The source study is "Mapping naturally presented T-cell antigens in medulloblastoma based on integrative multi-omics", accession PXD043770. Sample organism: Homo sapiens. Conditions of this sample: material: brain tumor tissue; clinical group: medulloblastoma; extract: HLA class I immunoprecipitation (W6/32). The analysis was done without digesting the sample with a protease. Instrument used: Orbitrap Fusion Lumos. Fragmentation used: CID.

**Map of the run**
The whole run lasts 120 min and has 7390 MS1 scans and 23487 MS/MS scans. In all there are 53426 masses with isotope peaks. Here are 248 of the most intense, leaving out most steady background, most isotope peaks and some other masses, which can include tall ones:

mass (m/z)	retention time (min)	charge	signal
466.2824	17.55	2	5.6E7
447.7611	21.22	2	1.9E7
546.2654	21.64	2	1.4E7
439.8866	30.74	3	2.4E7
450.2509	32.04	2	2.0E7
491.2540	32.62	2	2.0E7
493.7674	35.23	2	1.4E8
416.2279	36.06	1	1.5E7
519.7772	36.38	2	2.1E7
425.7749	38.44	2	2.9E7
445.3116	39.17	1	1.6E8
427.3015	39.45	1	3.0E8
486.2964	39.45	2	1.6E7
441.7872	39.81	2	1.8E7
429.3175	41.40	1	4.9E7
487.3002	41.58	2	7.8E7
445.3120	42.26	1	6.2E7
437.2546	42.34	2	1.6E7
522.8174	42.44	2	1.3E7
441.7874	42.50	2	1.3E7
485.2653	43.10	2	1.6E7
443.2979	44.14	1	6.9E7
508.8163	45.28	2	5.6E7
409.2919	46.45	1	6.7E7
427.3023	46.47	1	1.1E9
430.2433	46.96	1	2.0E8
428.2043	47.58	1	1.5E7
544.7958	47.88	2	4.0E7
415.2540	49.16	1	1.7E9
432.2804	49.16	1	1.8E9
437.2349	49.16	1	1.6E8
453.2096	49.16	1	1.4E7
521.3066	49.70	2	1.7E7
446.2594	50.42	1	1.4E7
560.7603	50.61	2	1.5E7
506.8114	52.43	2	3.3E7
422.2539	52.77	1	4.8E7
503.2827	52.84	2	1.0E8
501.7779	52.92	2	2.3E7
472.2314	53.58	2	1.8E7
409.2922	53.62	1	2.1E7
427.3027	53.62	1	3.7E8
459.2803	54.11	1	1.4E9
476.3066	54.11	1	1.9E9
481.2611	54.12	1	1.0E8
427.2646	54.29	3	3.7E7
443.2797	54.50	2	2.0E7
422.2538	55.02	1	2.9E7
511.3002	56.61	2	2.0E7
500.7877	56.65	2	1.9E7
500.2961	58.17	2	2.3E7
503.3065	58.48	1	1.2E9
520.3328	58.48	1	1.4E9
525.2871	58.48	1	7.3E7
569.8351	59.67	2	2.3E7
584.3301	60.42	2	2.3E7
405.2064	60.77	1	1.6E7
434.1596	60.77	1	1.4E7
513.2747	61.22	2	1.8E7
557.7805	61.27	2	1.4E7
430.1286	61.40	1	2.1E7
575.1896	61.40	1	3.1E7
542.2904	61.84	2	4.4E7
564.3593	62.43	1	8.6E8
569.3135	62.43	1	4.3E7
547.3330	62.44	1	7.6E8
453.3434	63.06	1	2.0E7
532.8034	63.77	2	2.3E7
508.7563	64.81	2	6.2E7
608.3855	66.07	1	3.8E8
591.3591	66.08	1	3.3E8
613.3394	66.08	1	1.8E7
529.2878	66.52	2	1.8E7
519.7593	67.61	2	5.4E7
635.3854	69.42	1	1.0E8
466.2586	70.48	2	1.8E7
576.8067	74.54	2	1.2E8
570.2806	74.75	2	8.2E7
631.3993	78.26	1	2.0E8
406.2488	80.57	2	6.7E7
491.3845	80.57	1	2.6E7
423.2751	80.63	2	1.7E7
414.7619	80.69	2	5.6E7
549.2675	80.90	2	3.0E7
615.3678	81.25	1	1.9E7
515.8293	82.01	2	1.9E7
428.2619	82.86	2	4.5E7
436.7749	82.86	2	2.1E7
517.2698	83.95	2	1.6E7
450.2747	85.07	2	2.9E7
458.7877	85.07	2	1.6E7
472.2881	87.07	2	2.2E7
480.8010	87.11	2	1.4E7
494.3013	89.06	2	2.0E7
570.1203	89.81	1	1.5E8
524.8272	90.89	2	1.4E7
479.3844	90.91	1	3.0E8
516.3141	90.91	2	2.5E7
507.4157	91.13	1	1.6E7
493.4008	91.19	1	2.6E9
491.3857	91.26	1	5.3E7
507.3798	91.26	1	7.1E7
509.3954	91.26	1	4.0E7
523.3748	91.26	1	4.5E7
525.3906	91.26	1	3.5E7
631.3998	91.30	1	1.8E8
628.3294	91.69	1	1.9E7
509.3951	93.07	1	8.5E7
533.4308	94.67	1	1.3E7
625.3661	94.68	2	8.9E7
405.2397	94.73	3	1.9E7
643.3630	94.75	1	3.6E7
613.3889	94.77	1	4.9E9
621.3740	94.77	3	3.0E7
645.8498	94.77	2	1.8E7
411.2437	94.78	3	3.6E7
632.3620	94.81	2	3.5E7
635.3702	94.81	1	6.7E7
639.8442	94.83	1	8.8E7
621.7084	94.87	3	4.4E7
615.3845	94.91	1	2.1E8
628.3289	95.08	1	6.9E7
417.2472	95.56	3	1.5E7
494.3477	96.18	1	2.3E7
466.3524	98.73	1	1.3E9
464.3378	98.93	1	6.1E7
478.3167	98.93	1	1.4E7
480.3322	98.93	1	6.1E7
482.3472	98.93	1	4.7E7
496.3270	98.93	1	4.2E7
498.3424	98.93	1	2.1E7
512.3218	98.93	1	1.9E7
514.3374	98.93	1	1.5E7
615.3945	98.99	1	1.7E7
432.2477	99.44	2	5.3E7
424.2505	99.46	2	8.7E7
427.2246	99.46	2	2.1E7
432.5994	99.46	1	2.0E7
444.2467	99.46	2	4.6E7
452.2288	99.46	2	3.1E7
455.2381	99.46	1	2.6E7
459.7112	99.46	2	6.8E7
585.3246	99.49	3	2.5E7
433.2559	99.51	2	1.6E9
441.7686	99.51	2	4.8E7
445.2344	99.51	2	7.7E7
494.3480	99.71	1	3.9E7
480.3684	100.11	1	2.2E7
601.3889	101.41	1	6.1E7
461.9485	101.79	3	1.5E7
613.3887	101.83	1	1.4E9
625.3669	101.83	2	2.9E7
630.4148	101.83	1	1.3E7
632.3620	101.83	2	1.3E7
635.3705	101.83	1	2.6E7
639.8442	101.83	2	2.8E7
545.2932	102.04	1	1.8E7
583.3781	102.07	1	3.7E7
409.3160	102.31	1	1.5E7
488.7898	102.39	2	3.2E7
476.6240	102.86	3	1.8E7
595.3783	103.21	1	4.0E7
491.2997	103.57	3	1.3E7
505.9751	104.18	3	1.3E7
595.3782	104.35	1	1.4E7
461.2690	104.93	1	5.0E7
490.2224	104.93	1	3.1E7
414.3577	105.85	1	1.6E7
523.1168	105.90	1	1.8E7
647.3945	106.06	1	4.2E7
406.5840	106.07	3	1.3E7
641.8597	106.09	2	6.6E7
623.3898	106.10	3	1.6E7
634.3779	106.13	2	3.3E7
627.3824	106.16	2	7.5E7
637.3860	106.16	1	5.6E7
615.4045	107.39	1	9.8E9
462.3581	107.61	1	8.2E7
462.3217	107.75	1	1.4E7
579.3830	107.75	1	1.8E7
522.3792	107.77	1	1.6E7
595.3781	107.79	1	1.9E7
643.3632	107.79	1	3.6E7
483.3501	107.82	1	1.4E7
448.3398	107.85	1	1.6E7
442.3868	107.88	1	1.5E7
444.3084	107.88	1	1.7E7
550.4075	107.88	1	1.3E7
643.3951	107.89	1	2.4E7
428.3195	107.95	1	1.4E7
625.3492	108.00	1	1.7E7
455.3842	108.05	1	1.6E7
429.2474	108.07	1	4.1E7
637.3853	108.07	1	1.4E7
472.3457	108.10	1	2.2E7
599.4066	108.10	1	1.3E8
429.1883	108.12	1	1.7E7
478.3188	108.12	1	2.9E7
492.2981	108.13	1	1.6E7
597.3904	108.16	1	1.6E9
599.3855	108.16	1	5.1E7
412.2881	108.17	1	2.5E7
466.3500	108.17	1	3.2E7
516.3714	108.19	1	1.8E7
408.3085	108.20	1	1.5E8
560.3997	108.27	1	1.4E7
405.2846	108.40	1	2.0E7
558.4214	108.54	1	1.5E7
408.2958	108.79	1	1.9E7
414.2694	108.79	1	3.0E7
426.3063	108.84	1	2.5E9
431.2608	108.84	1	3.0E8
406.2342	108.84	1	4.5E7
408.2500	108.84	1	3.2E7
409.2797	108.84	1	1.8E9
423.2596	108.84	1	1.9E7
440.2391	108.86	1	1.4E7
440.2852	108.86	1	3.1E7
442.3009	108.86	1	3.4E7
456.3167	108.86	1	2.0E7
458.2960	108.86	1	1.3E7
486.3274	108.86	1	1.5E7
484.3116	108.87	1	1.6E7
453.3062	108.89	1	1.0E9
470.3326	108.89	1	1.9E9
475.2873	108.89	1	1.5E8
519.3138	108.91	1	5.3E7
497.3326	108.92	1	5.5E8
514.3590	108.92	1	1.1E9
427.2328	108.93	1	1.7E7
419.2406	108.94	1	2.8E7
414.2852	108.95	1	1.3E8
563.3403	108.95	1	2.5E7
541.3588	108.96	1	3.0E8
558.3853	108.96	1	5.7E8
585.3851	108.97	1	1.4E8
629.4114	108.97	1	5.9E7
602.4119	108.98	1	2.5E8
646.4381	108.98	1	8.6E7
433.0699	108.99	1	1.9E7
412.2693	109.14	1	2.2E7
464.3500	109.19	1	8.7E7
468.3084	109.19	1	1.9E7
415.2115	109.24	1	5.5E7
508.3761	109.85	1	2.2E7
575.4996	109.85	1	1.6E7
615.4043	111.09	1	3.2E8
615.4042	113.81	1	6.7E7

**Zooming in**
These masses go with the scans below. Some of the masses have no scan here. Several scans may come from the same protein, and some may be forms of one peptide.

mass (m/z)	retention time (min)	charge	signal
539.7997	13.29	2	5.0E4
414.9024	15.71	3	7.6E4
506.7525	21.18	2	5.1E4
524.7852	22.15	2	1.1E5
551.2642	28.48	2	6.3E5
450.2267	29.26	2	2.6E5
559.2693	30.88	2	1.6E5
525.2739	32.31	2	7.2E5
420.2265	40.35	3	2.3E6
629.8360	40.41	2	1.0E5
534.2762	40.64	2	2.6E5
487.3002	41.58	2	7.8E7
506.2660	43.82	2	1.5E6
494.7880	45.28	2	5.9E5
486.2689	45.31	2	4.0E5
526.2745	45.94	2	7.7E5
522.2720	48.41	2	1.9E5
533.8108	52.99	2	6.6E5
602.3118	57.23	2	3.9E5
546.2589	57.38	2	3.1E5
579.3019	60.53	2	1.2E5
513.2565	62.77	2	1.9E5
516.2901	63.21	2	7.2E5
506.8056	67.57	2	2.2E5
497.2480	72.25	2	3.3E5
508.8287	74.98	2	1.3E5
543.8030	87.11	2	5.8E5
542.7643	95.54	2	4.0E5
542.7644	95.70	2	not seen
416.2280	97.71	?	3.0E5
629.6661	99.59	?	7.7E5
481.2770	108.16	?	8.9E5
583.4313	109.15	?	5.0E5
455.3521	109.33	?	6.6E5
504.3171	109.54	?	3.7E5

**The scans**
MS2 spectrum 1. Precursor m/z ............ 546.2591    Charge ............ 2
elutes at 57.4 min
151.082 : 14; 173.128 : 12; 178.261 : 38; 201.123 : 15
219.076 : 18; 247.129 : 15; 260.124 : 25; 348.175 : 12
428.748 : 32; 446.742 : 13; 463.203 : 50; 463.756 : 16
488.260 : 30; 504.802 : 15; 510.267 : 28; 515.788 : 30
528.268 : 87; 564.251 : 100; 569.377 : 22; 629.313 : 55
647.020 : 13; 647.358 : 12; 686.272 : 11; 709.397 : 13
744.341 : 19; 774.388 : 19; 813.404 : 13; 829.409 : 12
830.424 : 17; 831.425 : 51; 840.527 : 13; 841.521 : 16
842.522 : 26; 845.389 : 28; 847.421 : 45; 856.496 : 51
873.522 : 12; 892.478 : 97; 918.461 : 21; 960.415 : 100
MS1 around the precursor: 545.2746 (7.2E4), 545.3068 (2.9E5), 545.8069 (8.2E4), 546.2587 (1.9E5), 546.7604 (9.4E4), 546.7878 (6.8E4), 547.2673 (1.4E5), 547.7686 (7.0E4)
What it could be:
* ETSPITDTDL (confidence 0.99)
Protein: E3 ubiquitin-protein ligase MYCBP2 (MYCBP2, O75592)
Fragment annotation: 247.13 [y2]; 348.18 [y3]; 463.20 [y4]; 528.27 [b5]; 564.25 [y5]; 629.31 [b6]; 744.34 [b7]; 774.39 [y7]; 845.39 [b8]; 960.42 [b9]

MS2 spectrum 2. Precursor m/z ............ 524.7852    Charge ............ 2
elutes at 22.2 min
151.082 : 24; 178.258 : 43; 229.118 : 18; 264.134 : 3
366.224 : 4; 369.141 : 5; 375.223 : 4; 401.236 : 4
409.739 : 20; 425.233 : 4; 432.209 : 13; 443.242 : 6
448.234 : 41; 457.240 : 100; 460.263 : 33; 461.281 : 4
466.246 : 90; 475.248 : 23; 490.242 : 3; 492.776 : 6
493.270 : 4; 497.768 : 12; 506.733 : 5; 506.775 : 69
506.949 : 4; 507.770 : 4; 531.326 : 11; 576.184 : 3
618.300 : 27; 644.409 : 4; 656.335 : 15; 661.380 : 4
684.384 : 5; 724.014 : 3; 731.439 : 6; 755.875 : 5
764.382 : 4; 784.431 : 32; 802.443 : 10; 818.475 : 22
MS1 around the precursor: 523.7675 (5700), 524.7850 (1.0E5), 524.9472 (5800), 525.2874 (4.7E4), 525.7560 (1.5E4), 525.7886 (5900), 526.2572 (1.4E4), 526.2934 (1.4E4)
What it could be:
* ETSSLRKEV (confidence 0.99)
Protein: Neurochondrin (NCDN, Q9UBB6)
Fragment annotation: 229.12 [y2-H2O]; 366.22 [y6++]; 375.22 [y3]; 409.74 [y7++]; 457.24 [b8-H2O++]; 460.26 [y8++]; 466.25 [b8++]; 531.33 [y4]; 644.41 [y5]; 656.34 [b6-H2O]; 731.44 [y6]; 784.43 [b7-H2O]; 802.44 [b7]; 818.48 [y7]

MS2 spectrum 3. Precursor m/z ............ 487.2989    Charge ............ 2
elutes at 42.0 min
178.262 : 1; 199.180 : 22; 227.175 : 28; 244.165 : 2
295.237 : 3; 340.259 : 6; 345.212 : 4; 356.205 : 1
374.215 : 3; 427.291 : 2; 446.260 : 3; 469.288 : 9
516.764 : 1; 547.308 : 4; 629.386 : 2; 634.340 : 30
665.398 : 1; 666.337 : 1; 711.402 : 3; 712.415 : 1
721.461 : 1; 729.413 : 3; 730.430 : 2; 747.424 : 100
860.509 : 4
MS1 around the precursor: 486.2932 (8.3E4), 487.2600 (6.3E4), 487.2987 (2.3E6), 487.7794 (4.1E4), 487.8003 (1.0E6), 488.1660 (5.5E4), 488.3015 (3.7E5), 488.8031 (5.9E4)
What it could be:
* ILISTTTPK (confidence 0.99)
Protein: Myoregulin (MRLN, P0DMT0)
Fragment annotation: 199.18 [a2]; 227.18 [b2]; 244.17 [y2]; 340.26 [b3]; 345.21 [y3]; 374.22 [y7++]; 427.29 [b4]; 446.26 [y4]; 547.31 [y5]; 629.39 [b6]; 634.34 [y6]; 729.41 [y7-H2O]; 730.43 [b7]; 747.42 [y7]; 860.51 [y8]

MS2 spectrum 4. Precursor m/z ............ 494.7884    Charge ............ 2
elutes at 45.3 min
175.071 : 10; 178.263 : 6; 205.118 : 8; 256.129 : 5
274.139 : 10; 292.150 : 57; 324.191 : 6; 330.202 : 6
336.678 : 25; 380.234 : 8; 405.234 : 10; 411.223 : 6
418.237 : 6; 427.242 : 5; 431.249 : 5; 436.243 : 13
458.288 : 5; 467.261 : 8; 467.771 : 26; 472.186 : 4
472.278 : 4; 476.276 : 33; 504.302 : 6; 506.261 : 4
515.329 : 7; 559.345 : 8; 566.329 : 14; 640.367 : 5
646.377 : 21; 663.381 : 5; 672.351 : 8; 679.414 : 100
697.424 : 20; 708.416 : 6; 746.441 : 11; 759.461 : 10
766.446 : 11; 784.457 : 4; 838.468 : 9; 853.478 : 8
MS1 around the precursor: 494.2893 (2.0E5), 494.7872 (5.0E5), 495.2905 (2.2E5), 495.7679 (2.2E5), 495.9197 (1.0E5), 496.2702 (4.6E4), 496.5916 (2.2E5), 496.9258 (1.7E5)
What it could be:
* EINKVISSV (confidence 0.99)
Protein: Ubiquitin carboxyl-terminal hydrolase 9Y (USP9Y, O00507)
Fragment annotation: 175.07 [internal SS]; 205.12 [y2]; 274.14 [y3-H2O]; 292.15 [y3]; 405.23 [y4]; 427.24 [b8-H2O++]; 436.24 [b8++]; 467.26 [b4-H2O]; 504.30 [y5]; 566.33 [b5-H2O]; 679.41 [b6-H2O]; 697.42 [b6]; 746.44 [y7]; 766.45 [b7-H2O]; 784.46 [b7]; 853.48 [b8-H2O]
Further peaks fit a co-eluting peptide: EVISKTPTL, 2+, precursor 494.29. Ions: 330.20 [y3]; 431.25 [y4]; 559.35 [y5]; 646.38 [y6]; 759.46 [y7]

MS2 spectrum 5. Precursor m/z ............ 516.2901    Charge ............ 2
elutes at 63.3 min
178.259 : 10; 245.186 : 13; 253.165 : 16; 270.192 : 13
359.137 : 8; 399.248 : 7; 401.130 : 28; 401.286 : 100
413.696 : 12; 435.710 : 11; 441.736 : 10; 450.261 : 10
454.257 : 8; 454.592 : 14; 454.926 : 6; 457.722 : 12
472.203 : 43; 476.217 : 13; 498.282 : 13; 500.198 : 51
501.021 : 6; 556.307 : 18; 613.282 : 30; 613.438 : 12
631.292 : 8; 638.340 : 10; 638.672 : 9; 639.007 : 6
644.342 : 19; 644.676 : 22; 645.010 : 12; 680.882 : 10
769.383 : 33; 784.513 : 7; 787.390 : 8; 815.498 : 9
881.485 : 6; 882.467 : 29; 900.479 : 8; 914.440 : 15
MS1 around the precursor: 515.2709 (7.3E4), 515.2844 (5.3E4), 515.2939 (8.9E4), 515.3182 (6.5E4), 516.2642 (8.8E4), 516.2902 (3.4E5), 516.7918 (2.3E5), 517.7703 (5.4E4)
What it could be:
* ESSDVIRLI (confidence 0.99)
Protein: WD40 repeat-containing protein SMU1 (SMU1, Q2TAY7)
Fragment annotation: 245.19 [y2]; 270.19 [internal IR]; 399.25 [y7-H2O++]; 401.13 [b4-H2O]; 401.29 [y3]; 441.74 [b8-H2O++]; 500.20 [b5-H2O]; 613.28 [b6-H2O]; 613.44 [y5]; 631.29 [b6]; 769.38 [b7-H2O]; 787.39 [b7]; 815.50 [y7]; 882.47 [b8-H2O]; 900.48 [b8]

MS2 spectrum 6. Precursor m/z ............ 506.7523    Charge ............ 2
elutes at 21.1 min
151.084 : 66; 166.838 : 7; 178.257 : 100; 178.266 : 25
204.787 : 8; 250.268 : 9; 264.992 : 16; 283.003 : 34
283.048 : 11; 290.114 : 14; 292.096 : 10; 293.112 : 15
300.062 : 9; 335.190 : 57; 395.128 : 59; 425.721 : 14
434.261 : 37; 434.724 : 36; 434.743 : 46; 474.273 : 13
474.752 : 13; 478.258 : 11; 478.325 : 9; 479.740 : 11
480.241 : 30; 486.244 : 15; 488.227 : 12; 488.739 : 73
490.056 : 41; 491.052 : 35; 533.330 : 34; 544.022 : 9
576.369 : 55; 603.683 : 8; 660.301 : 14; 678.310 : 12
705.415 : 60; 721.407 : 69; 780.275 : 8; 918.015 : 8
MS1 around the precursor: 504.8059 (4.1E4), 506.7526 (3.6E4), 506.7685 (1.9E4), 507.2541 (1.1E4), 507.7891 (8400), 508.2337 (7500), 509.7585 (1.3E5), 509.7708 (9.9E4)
What it could be:
* GSM(ox)STVVSTK (confidence 0.99)
Protein: Rapamycin-insensitive companion of mTOR (RICTOR, Q6R327)
Fragment annotation: 292.10 [b3]; 335.19 [y3]; 425.72 [y8-H2O++]; 434.26 [y4]; 434.72 [y8++]; 474.75 [precursor-CH4SO++]; 533.33 [y5]; 660.30 [b7-H2O]; 678.31 [b7]; 721.41 [y7]

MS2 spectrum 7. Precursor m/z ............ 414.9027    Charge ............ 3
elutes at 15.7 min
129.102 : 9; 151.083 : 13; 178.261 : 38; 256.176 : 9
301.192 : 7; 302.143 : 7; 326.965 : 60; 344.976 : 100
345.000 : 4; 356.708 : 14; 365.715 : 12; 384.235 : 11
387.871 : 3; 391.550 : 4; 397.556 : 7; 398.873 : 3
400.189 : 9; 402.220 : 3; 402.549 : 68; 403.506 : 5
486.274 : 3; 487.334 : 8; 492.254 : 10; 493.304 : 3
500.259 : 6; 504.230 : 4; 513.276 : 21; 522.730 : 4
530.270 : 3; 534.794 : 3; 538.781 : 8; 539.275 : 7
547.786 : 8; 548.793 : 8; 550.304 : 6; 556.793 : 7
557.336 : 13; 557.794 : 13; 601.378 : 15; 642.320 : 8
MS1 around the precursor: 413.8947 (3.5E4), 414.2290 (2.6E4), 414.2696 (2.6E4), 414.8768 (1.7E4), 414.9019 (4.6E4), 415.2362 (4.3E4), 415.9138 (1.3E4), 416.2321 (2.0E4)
What it could be:
* RVQEENARLK (confidence 0.99)
Protein: Transport and Golgi organization protein 1 homolog (MIA3, Q5JRA6)
Fragment annotation: 129.10 [y1-H2O]; 256.18 [b2]; 301.19 [y5++]; 356.71 [y6-H2O++]; 365.72 [y6++]; 384.24 [b3]; 487.33 [y4]; 492.25 [b8++]; 513.28 [b4]; 534.79 [y9-H2O++]; 548.79 [b9++]; 601.38 [y5]; 642.32 [b5]

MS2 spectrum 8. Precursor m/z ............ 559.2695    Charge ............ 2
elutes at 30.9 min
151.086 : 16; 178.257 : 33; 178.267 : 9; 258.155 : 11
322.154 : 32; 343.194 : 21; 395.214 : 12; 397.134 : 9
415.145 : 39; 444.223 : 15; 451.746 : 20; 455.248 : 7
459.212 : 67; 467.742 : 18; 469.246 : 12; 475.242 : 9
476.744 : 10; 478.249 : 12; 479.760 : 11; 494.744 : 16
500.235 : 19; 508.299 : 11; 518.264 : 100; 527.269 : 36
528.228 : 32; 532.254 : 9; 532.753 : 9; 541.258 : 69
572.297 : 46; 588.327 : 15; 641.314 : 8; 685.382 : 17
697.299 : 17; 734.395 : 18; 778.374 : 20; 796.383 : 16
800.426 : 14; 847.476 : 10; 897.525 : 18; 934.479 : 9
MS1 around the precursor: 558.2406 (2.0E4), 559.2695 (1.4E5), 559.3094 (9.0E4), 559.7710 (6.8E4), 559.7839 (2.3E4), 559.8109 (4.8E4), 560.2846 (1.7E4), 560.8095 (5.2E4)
What it could be:
* ETSDILHRM(ox) (confidence 0.99)
Protein: Serine/threonine-protein kinase TBK1 (TBK1, Q9UHD2)
Fragment annotation: 258.16 [y2-CH4SO]; 322.15 [y2]; 343.19 [y5++]; 395.21 [y3-CH4SO]; 415.15 [b4-H2O]; 444.22 [y7++]; 459.21 [y3]; 467.74 [b8-H2O++]; 476.74 [b8++]; 494.74 [y8++]; 508.30 [y4-CH4SO]; 527.27 [precursor-CH4SO++]; 528.23 [b5-H2O]; 572.30 [y4]; 641.31 [b6-H2O]; 685.38 [y5]; 778.37 [b7-H2O]; 796.38 [b7]; 934.48 [b8-H2O]

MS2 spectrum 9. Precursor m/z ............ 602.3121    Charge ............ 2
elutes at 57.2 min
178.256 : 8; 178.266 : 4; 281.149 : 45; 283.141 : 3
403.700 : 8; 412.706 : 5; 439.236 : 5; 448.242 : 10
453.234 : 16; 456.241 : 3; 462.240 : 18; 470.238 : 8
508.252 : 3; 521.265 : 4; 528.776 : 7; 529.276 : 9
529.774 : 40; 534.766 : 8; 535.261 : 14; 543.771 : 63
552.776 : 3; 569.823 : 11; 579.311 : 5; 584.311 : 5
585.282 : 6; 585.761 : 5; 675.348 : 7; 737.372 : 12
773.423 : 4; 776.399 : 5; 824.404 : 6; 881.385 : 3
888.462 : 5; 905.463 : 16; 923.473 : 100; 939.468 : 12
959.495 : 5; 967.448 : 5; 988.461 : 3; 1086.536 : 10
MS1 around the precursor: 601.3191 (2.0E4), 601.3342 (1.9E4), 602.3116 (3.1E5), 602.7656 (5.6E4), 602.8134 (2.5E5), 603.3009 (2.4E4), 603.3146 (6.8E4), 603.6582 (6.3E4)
What it could be:
* FPANVAHSVYV (confidence 0.99)
Protein: PRELI domain-containing protein 1, mitochondrial (PRELID1, Q9Y255)
Fragment annotation: 281.15 [y2]; 283.14 [internal PAN]; 403.70 [b8-H2O++]; 412.71 [b8++]; 453.23 [b9-H2O++]; 462.24 [b9++]; 528.78 [y10++]; 529.28 [b5]; 534.77 [b10-H2O++]; 535.26 [b10-NH3++]; 543.77 [b10++]; 675.35 [y6]; 737.37 [b7]; 824.40 [b8]; 888.46 [y8]; 905.46 [b9-H2O]; 923.47 [b9]; 959.50 [y9]; 1086.54 [b10]

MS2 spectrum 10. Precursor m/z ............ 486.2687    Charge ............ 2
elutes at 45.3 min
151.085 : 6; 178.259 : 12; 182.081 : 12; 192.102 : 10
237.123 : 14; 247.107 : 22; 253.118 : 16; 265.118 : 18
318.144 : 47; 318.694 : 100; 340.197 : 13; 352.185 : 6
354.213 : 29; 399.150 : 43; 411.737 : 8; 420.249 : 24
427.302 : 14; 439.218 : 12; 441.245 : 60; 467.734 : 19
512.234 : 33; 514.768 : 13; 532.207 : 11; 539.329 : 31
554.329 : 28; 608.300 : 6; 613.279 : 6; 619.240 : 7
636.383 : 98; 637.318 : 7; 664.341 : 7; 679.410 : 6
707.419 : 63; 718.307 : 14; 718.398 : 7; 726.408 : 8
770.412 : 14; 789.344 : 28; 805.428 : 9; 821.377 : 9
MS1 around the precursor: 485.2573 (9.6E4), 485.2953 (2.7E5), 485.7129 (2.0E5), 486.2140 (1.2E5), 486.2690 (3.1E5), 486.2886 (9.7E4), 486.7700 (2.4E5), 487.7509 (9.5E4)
What it could be:
* YTAPPGPRL (confidence 0.85)
Protein: Endonuclease 8-like 1 (NEIL1, Q96FI4)
Fragment annotation: 237.12 [a2]; 247.11 [b2-H2O]; 265.12 [b2]; 318.14 [b3-H2O]; 318.69 [y6++]; 354.21 [y7++]; 539.33 [y5]; 636.38 [y6]; 707.42 [y7]

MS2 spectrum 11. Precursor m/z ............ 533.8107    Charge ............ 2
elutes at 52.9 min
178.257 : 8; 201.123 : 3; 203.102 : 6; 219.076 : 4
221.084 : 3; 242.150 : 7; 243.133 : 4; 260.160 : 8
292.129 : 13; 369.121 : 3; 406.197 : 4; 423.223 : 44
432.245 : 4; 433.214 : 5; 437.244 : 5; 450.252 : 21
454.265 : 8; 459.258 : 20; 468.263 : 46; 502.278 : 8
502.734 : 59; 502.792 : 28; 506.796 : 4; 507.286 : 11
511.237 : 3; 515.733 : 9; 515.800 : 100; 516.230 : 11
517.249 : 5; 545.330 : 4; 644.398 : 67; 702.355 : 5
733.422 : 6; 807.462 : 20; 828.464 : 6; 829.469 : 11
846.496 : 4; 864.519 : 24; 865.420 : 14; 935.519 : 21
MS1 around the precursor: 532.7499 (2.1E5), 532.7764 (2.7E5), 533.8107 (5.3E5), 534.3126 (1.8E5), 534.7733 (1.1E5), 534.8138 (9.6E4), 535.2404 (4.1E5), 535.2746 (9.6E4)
What it could be:
* TTTKLVYQI (confidence 0.99)
Protein: DNA (cytosine-5)-methyltransferase 1 (DNMT1, P26358)
Fragment annotation: 203.10 [b2]; 242.15 [y2-H2O]; 243.13 [y2-NH3]; 260.16 [y2]; 292.13 [internal YQ]; 406.20 [y3-NH3]; 423.22 [y3]; 432.25 [b4]; 459.26 [b8-H2O++]; 468.26 [b8++]; 545.33 [b5]; 644.40 [b6]; 807.46 [b7]; 864.52 [y7]; 935.52 [b8]

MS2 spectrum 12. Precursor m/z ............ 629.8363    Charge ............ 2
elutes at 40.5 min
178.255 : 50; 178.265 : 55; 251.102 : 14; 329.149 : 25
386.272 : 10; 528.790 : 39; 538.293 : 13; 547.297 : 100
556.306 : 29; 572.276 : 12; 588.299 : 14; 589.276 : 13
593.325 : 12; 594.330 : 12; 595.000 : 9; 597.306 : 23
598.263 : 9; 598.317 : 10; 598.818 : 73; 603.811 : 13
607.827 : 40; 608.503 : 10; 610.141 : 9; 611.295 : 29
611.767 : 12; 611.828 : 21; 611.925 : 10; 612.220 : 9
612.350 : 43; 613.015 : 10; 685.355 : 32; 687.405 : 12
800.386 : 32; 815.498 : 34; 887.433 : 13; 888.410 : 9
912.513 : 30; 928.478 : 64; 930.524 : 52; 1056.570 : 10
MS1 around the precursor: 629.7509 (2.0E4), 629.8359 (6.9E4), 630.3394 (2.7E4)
What it could be:
* TTKKDLKDYF (confidence 0.99)
Protein: Heterogeneous nuclear ribonucleoprotein D0 (HNRNPD, Q14103)
Fragment annotation: 329.15 [y2]; 528.79 [y8++]; 538.29 [b9-H2O++]; 547.30 [b9++]; 556.31 [b5-H2O]; 572.28 [y4]; 685.36 [y5]; 687.41 [b6]; 800.39 [y6]; 815.50 [b7]; 912.51 [b8-H2O]; 928.48 [y7]; 930.52 [b8]; 1056.57 [y8]

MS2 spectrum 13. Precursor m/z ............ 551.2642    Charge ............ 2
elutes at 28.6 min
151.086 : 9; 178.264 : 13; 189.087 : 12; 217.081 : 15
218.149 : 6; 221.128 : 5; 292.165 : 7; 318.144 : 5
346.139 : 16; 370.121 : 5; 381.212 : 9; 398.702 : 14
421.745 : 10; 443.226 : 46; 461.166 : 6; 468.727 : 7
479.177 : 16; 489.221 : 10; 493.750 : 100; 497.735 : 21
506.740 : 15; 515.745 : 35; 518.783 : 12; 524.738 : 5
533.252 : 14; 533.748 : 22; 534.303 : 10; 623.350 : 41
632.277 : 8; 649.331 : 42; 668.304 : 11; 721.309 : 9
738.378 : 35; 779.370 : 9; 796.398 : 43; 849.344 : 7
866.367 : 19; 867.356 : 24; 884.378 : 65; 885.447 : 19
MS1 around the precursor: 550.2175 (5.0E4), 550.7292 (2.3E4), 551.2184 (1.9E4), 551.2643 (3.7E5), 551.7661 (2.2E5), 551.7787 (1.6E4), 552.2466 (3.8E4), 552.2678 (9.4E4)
What it could be:
* DTFDKNYKA (confidence 0.99)
Protein: Ras-related protein Rab-34 (RAB34, Q9BZG1)
Fragment annotation: 189.09 [a2]; 217.08 [b2]; 218.15 [y2]; 292.17 [internal YK]; 346.14 [b3-H2O]; 381.21 [y3]; 443.23 [y7++]; 461.17 [b4-H2O]; 479.18 [b4]; 493.75 [y8++]; 497.74 [b8-H2O++]; 506.74 [b8++]; 534.30 [internal KNYK]; 623.35 [y5]; 721.31 [b6]; 738.38 [y6]; 866.37 [b7-H2O]; 867.36 [b7-NH3]; 884.38 [b7]; 885.45 [y7]

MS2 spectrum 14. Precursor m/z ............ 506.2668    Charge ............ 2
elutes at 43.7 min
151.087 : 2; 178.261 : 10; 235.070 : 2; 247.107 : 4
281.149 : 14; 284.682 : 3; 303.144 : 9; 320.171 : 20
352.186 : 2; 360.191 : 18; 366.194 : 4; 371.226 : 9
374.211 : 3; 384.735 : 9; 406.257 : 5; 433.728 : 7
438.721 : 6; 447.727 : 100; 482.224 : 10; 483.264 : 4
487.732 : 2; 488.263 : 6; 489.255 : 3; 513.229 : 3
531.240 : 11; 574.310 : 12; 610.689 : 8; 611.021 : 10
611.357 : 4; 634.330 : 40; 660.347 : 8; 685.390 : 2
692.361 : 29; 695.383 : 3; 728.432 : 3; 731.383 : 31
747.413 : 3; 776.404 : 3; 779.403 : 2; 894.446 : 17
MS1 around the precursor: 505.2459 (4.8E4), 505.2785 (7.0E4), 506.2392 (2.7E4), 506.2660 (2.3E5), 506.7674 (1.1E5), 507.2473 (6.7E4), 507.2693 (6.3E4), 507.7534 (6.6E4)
What it could be:
* YRPGSVAYV (confidence 0.99)
Protein: ATP-citrate synthase (ACLY, P53396)
Fragment annotation: 281.15 [y2]; 303.14 [b2-NH3]; 320.17 [b2]; 352.19 [y3]; 366.19 [b7++]; 438.72 [b8-H2O++]; 447.73 [b8++]; 660.35 [b6]; 692.36 [y7]; 731.38 [b7]; 894.45 [b8]

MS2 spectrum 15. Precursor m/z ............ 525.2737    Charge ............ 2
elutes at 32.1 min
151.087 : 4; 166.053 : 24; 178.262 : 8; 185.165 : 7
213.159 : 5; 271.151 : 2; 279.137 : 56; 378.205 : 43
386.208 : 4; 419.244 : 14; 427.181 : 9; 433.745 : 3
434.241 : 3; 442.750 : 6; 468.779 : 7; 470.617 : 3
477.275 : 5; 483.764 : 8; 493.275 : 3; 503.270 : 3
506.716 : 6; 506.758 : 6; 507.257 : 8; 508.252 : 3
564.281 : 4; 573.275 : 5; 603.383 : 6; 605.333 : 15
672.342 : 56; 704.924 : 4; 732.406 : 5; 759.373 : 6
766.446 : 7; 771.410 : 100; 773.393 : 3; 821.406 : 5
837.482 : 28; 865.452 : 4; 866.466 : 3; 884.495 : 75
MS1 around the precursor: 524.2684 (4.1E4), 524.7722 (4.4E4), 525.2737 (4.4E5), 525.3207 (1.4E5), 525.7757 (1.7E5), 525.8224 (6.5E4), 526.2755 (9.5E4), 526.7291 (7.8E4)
What it could be:
* NRSNTVVIM(ox) (confidence 0.99)
Protein: WD40 repeat-containing protein SMU1 (SMU1, Q2TAY7)
Fragment annotation: 166.05 [y1]; 185.17 [internal VI-CO]; 213.16 [internal VI]; 271.15 [b2]; 279.14 [y2]; 378.21 [y3]; 386.21 [b7++]; 433.75 [b8-H2O++]; 434.24 [b8-NH3++]; 442.75 [b8++]; 477.28 [y4]; 493.28 [precursor-CH4SO++]; 573.28 [b5]; 672.34 [b6]; 771.41 [b7]; 884.50 [b8]

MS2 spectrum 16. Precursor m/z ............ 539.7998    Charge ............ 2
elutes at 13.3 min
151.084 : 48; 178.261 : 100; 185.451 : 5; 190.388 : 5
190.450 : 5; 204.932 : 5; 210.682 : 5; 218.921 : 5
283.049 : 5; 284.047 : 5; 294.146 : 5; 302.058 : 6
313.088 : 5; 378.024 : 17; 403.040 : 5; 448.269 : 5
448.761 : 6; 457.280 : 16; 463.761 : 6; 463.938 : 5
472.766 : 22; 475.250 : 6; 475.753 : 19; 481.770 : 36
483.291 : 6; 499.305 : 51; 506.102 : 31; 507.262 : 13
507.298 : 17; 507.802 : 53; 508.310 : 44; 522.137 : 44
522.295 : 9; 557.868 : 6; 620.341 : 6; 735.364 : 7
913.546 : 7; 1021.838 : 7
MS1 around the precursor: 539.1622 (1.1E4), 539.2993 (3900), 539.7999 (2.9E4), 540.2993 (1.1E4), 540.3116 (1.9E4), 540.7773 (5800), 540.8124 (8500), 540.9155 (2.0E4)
What it could be:
* KSKDIVNKM(ox) (confidence 0.90)
Protein: Kinesin-like protein KIF11 (KIF11, P52732)
Fragment annotation: 294.15 [y2]; 448.27 [b8-H2O++]; 448.76 [b8-NH3++]; 457.28 [b8++]; 475.75 [y8++]; 507.26 [y4]; 507.80 [precursor-CH4SO++]; 620.34 [y5]; 735.36 [y6]; 913.55 [b8]

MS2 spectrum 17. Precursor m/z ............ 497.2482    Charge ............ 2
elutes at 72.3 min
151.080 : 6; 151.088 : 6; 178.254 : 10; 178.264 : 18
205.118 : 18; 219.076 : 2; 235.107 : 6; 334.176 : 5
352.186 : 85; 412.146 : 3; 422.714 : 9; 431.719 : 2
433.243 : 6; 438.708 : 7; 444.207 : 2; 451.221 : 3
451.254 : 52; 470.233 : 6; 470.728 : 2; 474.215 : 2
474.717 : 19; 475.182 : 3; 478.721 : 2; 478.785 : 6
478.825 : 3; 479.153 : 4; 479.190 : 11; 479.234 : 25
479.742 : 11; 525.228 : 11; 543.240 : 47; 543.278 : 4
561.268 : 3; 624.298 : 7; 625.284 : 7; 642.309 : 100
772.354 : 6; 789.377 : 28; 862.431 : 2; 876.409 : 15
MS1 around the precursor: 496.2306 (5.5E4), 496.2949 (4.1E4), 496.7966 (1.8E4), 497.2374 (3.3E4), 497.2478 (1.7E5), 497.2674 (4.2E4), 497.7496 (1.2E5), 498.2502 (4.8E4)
What it could be:
* EANDIVFSV (confidence 0.95)
Protein: Protein wntless homolog (WLS, Q5T9L3)
Fragment annotation: 205.12 [y2]; 235.11 [internal FS]; 334.18 [y3-H2O]; 352.19 [y3]; 412.15 [b4-H2O]; 433.24 [y4-H2O]; 451.25 [y4]; 525.23 [b5-H2O]; 543.24 [b5]; 624.30 [b6-H2O]; 625.28 [b6-NH3]; 642.31 [b6]; 772.35 [b7-NH3]; 789.38 [b7]; 876.41 [b8]

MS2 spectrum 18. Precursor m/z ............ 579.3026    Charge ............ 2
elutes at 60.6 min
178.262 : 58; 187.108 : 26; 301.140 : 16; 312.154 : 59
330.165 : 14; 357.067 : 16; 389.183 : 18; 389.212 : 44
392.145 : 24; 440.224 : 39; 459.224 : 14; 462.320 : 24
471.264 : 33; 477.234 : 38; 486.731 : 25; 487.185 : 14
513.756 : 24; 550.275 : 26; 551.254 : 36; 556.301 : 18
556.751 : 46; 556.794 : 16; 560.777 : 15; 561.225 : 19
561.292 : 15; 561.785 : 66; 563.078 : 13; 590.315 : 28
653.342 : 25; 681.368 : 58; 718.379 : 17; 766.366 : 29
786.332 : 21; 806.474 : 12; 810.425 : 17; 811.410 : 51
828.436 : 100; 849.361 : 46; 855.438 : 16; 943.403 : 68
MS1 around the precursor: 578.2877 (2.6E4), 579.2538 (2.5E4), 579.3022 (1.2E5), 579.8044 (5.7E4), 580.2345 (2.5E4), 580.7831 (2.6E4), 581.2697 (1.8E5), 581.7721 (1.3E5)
What it could be:
* DTIFIQHNGL (confidence 0.99)
Protein: Nuclear receptor-binding protein (NRBP1, Q9UHY1) (or a close relative)
Fragment annotation: 312.15 [b3-H2O]; 330.17 [b3]; 440.22 [y4]; 459.22 [b4-H2O]; 471.26 [y8++]; 477.23 [b4]; 513.76 [b9++]; 551.25 [y5-NH3]; 590.32 [b5]; 681.37 [y6]; 718.38 [b6]; 811.41 [y7-NH3]; 828.44 [y7]; 855.44 [b7]

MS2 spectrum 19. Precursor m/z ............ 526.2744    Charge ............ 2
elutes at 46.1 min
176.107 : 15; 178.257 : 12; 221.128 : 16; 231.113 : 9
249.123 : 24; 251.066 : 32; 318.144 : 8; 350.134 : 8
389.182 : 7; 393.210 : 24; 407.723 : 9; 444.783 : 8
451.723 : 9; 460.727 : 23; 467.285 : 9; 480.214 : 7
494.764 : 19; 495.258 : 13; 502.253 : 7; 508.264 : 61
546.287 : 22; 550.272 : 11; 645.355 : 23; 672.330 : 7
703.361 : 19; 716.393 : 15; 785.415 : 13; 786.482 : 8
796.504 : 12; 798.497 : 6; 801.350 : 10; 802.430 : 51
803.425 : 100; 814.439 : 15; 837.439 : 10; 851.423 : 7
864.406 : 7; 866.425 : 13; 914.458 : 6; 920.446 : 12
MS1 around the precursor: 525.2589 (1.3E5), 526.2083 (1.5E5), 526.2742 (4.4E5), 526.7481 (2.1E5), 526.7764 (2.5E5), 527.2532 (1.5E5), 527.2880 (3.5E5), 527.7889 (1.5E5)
What it could be:
* FTSAVREEL (confidence 0.99)
Protein: Limb region 1 protein homolog (LMBR1, Q8WVP7)
Fragment annotation: 221.13 [a2]; 231.11 [b2-H2O]; 249.12 [b2]; 318.14 [b3-H2O]; 389.18 [b4-H2O]; 393.21 [y7-H2O++]; 451.72 [b8-H2O++]; 460.73 [b8++]; 546.29 [y4]; 645.36 [y5]; 716.39 [y6]; 785.42 [y7-H2O]; 803.43 [y7]; 920.45 [b8]

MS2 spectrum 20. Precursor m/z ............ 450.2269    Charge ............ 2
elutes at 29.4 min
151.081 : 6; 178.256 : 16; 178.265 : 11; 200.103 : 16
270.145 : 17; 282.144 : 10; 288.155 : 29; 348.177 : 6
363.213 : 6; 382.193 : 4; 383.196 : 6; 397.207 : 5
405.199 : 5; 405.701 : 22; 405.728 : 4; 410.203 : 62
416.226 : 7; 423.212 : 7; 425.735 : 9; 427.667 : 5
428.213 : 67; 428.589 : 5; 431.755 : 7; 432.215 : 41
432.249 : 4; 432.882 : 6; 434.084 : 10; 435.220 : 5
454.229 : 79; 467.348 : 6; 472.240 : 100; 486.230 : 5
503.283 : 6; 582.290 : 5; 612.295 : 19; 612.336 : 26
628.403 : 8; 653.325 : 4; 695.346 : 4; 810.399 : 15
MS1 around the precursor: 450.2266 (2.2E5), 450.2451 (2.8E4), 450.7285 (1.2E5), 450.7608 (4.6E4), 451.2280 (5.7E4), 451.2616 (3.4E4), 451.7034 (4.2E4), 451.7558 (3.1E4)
What it could be:
* EVAQPSPTA (confidence 0.90)
Protein: MICAL-like protein 1 (MICALL1, Q8N3F8)
Fragment annotation: 200.10 [internal AQ]; 270.15 [y3-H2O]; 282.14 [b3-H2O]; 288.16 [y3]; 410.20 [b4-H2O]; 428.21 [b4]; 454.23 [y5-H2O]; 472.24 [y5]; 582.29 [y6-H2O]; 612.30 [b6]; 653.33 [y7-H2O]; 810.40 [b8]

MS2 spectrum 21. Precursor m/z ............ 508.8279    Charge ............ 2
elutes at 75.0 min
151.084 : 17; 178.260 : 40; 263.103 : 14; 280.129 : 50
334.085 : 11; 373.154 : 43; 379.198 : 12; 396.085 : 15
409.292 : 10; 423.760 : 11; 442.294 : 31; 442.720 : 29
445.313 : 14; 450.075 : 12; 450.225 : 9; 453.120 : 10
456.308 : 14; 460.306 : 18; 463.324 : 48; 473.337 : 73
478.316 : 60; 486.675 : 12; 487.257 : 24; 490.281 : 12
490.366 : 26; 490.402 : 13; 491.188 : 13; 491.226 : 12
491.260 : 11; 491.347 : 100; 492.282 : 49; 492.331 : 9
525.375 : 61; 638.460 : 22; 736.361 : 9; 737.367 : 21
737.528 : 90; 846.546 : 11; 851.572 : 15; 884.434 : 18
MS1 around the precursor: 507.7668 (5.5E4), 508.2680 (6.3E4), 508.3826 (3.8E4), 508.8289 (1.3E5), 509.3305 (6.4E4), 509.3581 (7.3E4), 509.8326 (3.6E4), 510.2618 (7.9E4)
What it could be:
* VAKLILVNF (confidence 0.99)
Protein: E3 ubiquitin-protein ligase ARIH2 (ARIH2, O95376)
Fragment annotation: 263.10 [y2-NH3]; 280.13 [y2]; 379.20 [y3]; 492.28 [y4]; 525.38 [b5]; 638.46 [b6]; 737.53 [b7]; 846.55 [y7]; 851.57 [b8]

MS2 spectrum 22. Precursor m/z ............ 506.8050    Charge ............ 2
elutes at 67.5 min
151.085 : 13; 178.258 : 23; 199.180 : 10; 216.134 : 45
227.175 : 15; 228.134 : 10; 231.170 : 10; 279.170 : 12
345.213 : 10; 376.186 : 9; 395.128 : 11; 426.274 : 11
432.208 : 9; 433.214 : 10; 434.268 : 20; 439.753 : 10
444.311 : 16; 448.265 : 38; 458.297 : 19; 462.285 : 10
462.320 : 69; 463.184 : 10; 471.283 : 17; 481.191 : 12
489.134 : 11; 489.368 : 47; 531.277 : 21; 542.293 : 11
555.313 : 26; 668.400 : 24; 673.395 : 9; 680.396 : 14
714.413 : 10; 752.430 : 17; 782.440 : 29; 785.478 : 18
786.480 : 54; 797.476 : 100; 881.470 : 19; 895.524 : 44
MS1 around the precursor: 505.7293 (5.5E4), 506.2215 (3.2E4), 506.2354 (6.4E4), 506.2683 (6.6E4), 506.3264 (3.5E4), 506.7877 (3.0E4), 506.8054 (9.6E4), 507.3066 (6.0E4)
What it could be:
* SKPEILNLV (confidence 0.99)
Protein: Collagen alpha-3(VI) chain (COL6A3, P12111)
Fragment annotation: 199.18 [internal IL-CO]; 216.13 [b2]; 227.18 [internal IL]; 228.13 [internal LN]; 231.17 [y2]; 345.21 [y3]; 439.75 [b8-NH3++]; 448.27 [b8++]; 458.30 [y4]; 555.31 [b5]; 668.40 [b6]; 680.40 [internal PEILNL]; 782.44 [b7]; 797.48 [y7]; 895.52 [b8]

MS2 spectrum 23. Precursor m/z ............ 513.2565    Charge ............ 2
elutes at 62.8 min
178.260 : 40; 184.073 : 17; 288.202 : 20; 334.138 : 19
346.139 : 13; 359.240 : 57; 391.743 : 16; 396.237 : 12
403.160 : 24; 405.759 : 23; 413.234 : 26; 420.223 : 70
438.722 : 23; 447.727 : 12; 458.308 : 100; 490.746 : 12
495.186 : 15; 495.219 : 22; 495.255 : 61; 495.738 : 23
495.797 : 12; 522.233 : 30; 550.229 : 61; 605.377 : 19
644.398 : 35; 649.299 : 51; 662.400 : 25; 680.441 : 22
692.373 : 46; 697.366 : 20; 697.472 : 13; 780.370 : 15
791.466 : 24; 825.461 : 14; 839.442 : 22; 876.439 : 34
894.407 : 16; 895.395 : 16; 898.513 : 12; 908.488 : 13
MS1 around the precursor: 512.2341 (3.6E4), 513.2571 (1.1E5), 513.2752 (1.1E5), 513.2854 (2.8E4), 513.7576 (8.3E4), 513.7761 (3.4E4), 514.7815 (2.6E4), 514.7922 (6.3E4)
What it could be:
* DAFGKNFNL (confidence 0.99)
Protein: Zinc finger protein 84 (ZNF84, P51523)
Fragment annotation: 334.14 [b3]; 420.22 [y7++]; 692.37 [y6]; 780.37 [b7]; 839.44 [y7]; 894.41 [b8]
Further peaks fit a co-eluting peptide: EAYGFVARI, 2+, precursor 513.27. Ions: 288.20 [y2]; 359.24 [y3]; 458.31 [y4]; 605.38 [y5]; 662.40 [y6]; 825.46 [y7]

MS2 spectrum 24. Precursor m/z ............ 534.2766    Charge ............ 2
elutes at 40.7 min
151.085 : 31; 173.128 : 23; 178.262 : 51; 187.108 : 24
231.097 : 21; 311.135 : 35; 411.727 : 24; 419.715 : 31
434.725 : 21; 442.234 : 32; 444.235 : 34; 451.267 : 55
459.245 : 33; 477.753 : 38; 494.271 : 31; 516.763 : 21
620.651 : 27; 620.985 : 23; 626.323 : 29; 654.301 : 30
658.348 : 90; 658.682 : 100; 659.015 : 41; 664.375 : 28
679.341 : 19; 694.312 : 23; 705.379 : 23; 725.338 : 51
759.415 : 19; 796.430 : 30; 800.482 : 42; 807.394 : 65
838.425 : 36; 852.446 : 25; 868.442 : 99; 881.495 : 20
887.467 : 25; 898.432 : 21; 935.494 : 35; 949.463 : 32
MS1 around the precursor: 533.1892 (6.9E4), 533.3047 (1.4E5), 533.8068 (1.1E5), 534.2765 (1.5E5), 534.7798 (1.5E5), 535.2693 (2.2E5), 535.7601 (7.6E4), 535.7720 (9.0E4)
What it could be:
* (ac)-AASGLDHLKN (confidence 0.99)
Protein: Centromere protein C (CENPC, Q03188)
Fragment annotation: 311.14 [b4-H2O]; 442.23 [b5]; 459.25 [b9-H2O++]; 477.75 [y9++]; 494.27 [y4-NH3]; 626.32 [y5]; 694.31 [b7]; 796.43 [y7]; 807.39 [b8]; 935.49 [b9]

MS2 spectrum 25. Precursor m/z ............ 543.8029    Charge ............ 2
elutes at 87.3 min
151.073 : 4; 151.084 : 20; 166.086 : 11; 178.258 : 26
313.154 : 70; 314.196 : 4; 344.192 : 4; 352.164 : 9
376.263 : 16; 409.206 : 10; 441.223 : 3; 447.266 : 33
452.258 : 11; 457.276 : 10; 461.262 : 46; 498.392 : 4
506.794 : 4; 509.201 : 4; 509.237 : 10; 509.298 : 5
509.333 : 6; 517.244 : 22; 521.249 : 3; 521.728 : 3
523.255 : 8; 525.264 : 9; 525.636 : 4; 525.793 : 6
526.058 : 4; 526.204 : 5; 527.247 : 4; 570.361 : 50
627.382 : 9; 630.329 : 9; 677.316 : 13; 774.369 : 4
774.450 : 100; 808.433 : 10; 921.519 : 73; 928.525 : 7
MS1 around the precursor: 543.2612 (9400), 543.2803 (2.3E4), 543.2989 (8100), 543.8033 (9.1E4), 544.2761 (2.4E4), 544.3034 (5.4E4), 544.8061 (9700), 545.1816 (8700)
What it could be:
* TGGKILGFFF (confidence 0.99)
Protein: Small ribosomal subunit protein uS8 (RPS15A, P62244)
Fragment annotation: 166.09 [y1]; 313.15 [y2]; 314.20 [b7++]; 344.19 [b4]; 352.16 [internal GFF]; 452.26 [b9-H2O++]; 457.28 [b5]; 461.26 [b9++]; 517.24 [y4]; 570.36 [b6]; 627.38 [b7]; 630.33 [y5]; 774.45 [b8]; 921.52 [b9]; 928.53 [y8]

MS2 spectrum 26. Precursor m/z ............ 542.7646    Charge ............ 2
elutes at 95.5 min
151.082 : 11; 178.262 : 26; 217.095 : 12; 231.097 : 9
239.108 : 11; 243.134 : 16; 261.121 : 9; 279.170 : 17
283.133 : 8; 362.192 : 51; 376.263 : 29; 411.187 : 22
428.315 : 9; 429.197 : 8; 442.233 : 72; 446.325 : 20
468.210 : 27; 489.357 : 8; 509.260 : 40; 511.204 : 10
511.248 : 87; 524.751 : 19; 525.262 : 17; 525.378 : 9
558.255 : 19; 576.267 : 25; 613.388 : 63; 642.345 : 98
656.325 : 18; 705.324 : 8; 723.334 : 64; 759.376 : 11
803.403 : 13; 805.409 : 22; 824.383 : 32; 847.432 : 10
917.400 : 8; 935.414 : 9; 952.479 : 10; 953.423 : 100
What it could be:
* EIADFFTEL (confidence 0.99)
Protein: CDP-diacylglycerol--glycerol-3-phosphate 3-phosphatidyltransferase, mitochondrial (PGS1, Q32NB8)
Fragment annotation: 243.13 [b2]; 362.19 [y3]; 411.19 [b4-H2O]; 429.20 [b4]; 509.26 [y4]; 558.26 [b5-H2O]; 576.27 [b5]; 656.33 [y5]; 705.32 [b6-H2O]; 723.33 [b6]; 824.38 [b7]; 935.41 [b8-H2O]; 953.42 [b8]

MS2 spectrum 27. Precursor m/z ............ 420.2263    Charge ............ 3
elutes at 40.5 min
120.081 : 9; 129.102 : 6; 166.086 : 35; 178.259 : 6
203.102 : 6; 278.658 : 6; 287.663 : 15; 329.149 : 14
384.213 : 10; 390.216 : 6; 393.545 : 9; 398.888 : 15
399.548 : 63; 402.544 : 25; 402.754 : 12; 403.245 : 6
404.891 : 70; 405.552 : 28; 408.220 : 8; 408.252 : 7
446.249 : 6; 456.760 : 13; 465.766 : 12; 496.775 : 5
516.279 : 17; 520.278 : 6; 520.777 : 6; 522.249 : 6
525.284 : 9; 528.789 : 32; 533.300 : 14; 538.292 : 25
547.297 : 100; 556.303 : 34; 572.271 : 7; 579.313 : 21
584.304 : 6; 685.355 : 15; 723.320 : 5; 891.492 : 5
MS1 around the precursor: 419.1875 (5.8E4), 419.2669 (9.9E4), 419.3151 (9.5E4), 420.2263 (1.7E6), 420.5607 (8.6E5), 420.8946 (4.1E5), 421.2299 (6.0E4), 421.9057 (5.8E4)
The same neutral mass as scan 12, at another charge and at about the same time. Shared peaks include that scan's b9++, y2, y4, y5 and y8++.
What it could be:
* TTKKDLKDYF (confidence 0.99)
Protein: Heterogeneous nuclear ribonucleoprotein D0 (HNRNPD, Q14103)
Fragment annotation: 120.08 [Imm-F]; 166.09 [y1]; 203.10 [b2]; 278.66 [b5-H2O++]; 287.66 [b5++]; 329.15 [y2]; 408.25 [b7++]; 456.76 [b8-H2O++]; 465.77 [b8++]; 520.28 [y8-NH3++]; 520.78 [y8-NH3++ 13C]; 528.79 [y8++]; 538.29 [b9-H2O++]; 547.30 [b9++]; 556.30 [b5-H2O]; 572.27 [y4]; 579.31 [y9++]; 685.36 [y5]

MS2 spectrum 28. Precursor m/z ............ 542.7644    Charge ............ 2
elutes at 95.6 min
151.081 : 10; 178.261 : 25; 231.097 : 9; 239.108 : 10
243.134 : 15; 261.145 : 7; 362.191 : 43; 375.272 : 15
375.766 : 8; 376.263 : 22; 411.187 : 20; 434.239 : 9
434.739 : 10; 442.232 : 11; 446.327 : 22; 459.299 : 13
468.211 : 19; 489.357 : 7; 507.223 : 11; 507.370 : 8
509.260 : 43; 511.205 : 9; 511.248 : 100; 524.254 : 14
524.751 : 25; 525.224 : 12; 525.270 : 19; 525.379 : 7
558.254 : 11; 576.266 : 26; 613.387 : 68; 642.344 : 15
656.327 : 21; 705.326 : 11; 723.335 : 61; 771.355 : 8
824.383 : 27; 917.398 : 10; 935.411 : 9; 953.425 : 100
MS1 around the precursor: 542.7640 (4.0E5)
The same precursor as scan 26 and at about the same time. Recurring here: scan 26's b2, b5, b6, b7, b8, y3, y4 and y5.
What it could be:
* EIADFFTEL (confidence 0.99)
Protein: CDP-diacylglycerol--glycerol-3-phosphate 3-phosphatidyltransferase, mitochondrial (PGS1, Q32NB8)
Fragment annotation: 231.10 [internal TE]; 243.13 [b2]; 261.15 [y2]; 362.19 [y3]; 411.19 [b4-H2O]; 509.26 [y4]; 558.25 [b5-H2O]; 576.27 [b5]; 656.33 [y5]; 705.33 [b6-H2O]; 723.34 [b6]; 771.36 [y6]; 824.38 [b7]; 935.41 [b8-H2O]; 953.43 [b8]

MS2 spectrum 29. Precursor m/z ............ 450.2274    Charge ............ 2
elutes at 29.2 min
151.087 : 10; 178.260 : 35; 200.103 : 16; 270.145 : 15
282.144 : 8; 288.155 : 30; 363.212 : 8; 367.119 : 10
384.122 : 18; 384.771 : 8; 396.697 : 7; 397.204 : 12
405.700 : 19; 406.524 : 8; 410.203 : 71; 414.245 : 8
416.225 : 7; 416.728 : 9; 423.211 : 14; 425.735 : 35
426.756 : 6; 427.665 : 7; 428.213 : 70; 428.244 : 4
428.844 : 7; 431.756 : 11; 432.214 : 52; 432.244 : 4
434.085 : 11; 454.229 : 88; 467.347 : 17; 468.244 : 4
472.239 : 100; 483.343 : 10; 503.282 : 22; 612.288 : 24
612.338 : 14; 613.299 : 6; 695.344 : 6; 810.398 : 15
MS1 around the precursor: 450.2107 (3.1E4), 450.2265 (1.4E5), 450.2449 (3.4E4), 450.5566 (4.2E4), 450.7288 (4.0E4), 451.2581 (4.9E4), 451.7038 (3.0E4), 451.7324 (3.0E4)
Same precursor as scan 20 and at about the same time. Recurring here: that scan's b4, b8, y3 and y5.
What it could be:
* EVAQPSPTA (confidence 0.90)
Protein: MICAL-like protein 1 (MICALL1, Q8N3F8)
Fragment annotation: 200.10 [internal AQ]; 270.15 [y3-H2O]; 282.14 [b3-H2O]; 288.16 [y3]; 410.20 [b4-H2O]; 428.21 [b4]; 454.23 [y5-H2O]; 472.24 [y5]; 810.40 [b8]

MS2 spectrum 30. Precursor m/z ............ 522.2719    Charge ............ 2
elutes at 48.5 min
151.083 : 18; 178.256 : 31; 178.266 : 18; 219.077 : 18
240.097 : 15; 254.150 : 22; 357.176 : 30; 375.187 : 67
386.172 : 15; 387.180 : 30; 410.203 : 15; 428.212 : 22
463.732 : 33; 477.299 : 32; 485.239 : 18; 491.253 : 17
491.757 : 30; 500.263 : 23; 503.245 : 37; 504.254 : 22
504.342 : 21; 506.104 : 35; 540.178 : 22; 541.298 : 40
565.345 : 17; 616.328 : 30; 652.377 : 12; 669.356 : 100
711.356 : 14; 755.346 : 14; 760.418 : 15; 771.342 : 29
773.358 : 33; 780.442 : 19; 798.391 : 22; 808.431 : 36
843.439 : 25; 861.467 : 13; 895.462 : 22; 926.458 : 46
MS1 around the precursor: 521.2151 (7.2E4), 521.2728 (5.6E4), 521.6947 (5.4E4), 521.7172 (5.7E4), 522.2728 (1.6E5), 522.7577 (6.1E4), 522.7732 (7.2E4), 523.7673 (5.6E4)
What it could be:
* EVAQLQEQV (confidence 0.55)
* EVQAIQEQV (confidence 0.45)
Protein: Liprin-beta-2 (PPFIBP2, Q8ND30), if the peptide is right
Fragment annotation (best match): 357.18 [y3-H2O]; 375.19 [y3]; 410.20 [b4-H2O]; 428.21 [b4]; 485.24 [y4-H2O]; 503.25 [y4]; 541.30 [b5]; 616.33 [y5]; 669.36 [b6]; 798.39 [b7]; 926.46 [b8]

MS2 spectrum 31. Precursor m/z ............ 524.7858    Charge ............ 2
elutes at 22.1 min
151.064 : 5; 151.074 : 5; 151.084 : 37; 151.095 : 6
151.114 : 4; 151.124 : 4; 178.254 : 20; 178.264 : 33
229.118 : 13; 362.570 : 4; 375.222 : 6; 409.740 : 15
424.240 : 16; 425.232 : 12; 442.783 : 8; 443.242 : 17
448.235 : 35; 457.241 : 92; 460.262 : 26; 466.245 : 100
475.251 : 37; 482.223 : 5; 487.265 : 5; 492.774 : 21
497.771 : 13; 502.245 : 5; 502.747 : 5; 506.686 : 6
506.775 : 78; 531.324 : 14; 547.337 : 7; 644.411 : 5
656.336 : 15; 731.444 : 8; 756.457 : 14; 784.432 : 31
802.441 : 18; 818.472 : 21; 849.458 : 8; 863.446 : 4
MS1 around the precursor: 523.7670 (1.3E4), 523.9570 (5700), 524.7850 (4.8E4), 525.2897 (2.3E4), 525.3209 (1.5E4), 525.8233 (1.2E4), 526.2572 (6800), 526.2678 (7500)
The same precursor as scan 2 and at about the same time. Shared peaks include scan 2's b8++, y3, y4, y5, y6, y7, y7++ and y8++.
What it could be:
* ETSSLRKEV (confidence 0.99)
Protein: Neurochondrin (NCDN, Q9UBB6)
Fragment annotation: 229.12 [y2-H2O]; 375.22 [y3]; 409.74 [y7++]; 457.24 [b8-H2O++]; 460.26 [y8++]; 466.25 [b8++]; 531.32 [y4]; 644.41 [y5]; 656.34 [b6-H2O]; 731.44 [y6]; 784.43 [b7-H2O]; 802.44 [b7]; 818.47 [y7]

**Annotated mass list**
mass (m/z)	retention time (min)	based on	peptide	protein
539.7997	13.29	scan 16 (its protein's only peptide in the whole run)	KSKDIVNKM(ox)	KIF11 (rests on one peptide)
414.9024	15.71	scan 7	RVQEENARLK	MIA3
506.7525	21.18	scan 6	GSM(ox)STVVSTK	RICTOR
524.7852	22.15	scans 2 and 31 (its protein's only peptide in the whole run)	ETSSLRKEV	NCDN (rests on one peptide)
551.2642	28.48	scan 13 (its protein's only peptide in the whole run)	DTFDKNYKA	RAB34 (rests on one peptide)
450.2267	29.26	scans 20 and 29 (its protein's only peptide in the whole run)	EVAQPSPTA	MICALL1 (rests on one peptide)
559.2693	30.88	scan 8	ETSDILHRM(ox)	TBK1
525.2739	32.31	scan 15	NRSNTVVIM(ox)	SMU1
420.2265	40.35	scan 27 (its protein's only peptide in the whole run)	TTKKDLKDYF	HNRNPD (rests on one peptide)
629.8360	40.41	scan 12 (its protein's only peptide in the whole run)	TTKKDLKDYF	HNRNPD (rests on one peptide)
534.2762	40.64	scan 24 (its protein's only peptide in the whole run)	(ac)-AASGLDHLKN	CENPC (rests on one peptide)
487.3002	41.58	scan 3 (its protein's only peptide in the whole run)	ILISTTTPK	MRLN (rests on one peptide)
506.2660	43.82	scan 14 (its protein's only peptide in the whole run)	YRPGSVAYV	ACLY (rests on one peptide)
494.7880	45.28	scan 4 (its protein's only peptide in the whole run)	EINKVISSV	USP9Y (rests on one peptide)
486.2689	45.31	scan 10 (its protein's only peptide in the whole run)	YTAPPGPRL	NEIL1 (rests on one peptide)
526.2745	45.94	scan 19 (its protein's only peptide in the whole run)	FTSAVREEL	LMBR1 (rests on one peptide)
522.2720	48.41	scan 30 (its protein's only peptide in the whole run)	EVAQLQEQV (uncertain)	PPFIBP2, if the peptide is right (rests on one peptide)
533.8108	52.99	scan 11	TTTKLVYQI	DNMT1
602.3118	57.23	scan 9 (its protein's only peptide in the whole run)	FPANVAHSVYV	PRELID1 (rests on one peptide)
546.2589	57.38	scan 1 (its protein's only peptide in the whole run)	ETSPITDTDL	MYCBP2 (rests on one peptide)
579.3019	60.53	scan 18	DTIFIQHNGL	NRBP1 (or a close relative)
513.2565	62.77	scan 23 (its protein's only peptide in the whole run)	DAFGKNFNL	ZNF84 (rests on one peptide)
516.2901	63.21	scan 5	ESSDVIRLI	SMU1
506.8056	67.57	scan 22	SKPEILNLV	COL6A3
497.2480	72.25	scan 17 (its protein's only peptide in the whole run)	EANDIVFSV	WLS (rests on one peptide)
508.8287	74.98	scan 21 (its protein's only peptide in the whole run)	VAKLILVNF	ARIH2 (rests on one peptide)
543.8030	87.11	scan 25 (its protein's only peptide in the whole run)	TGGKILGFFF	RPS15A (rests on one peptide)
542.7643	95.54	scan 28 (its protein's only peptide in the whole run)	EIADFFTEL	PGS1 (rests on one peptide)
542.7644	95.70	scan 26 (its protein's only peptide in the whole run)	EIADFFTEL	PGS1 (rests on one peptide)
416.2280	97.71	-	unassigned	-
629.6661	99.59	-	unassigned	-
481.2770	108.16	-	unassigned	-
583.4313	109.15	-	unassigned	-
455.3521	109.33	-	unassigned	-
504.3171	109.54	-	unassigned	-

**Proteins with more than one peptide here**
- Scans 5 and 15: 2 peptides of WD40 repeat-containing protein SMU1 (SMU1, Q2TAY7). These scans cover residues 6-14 and 417-425 of its 513 residues.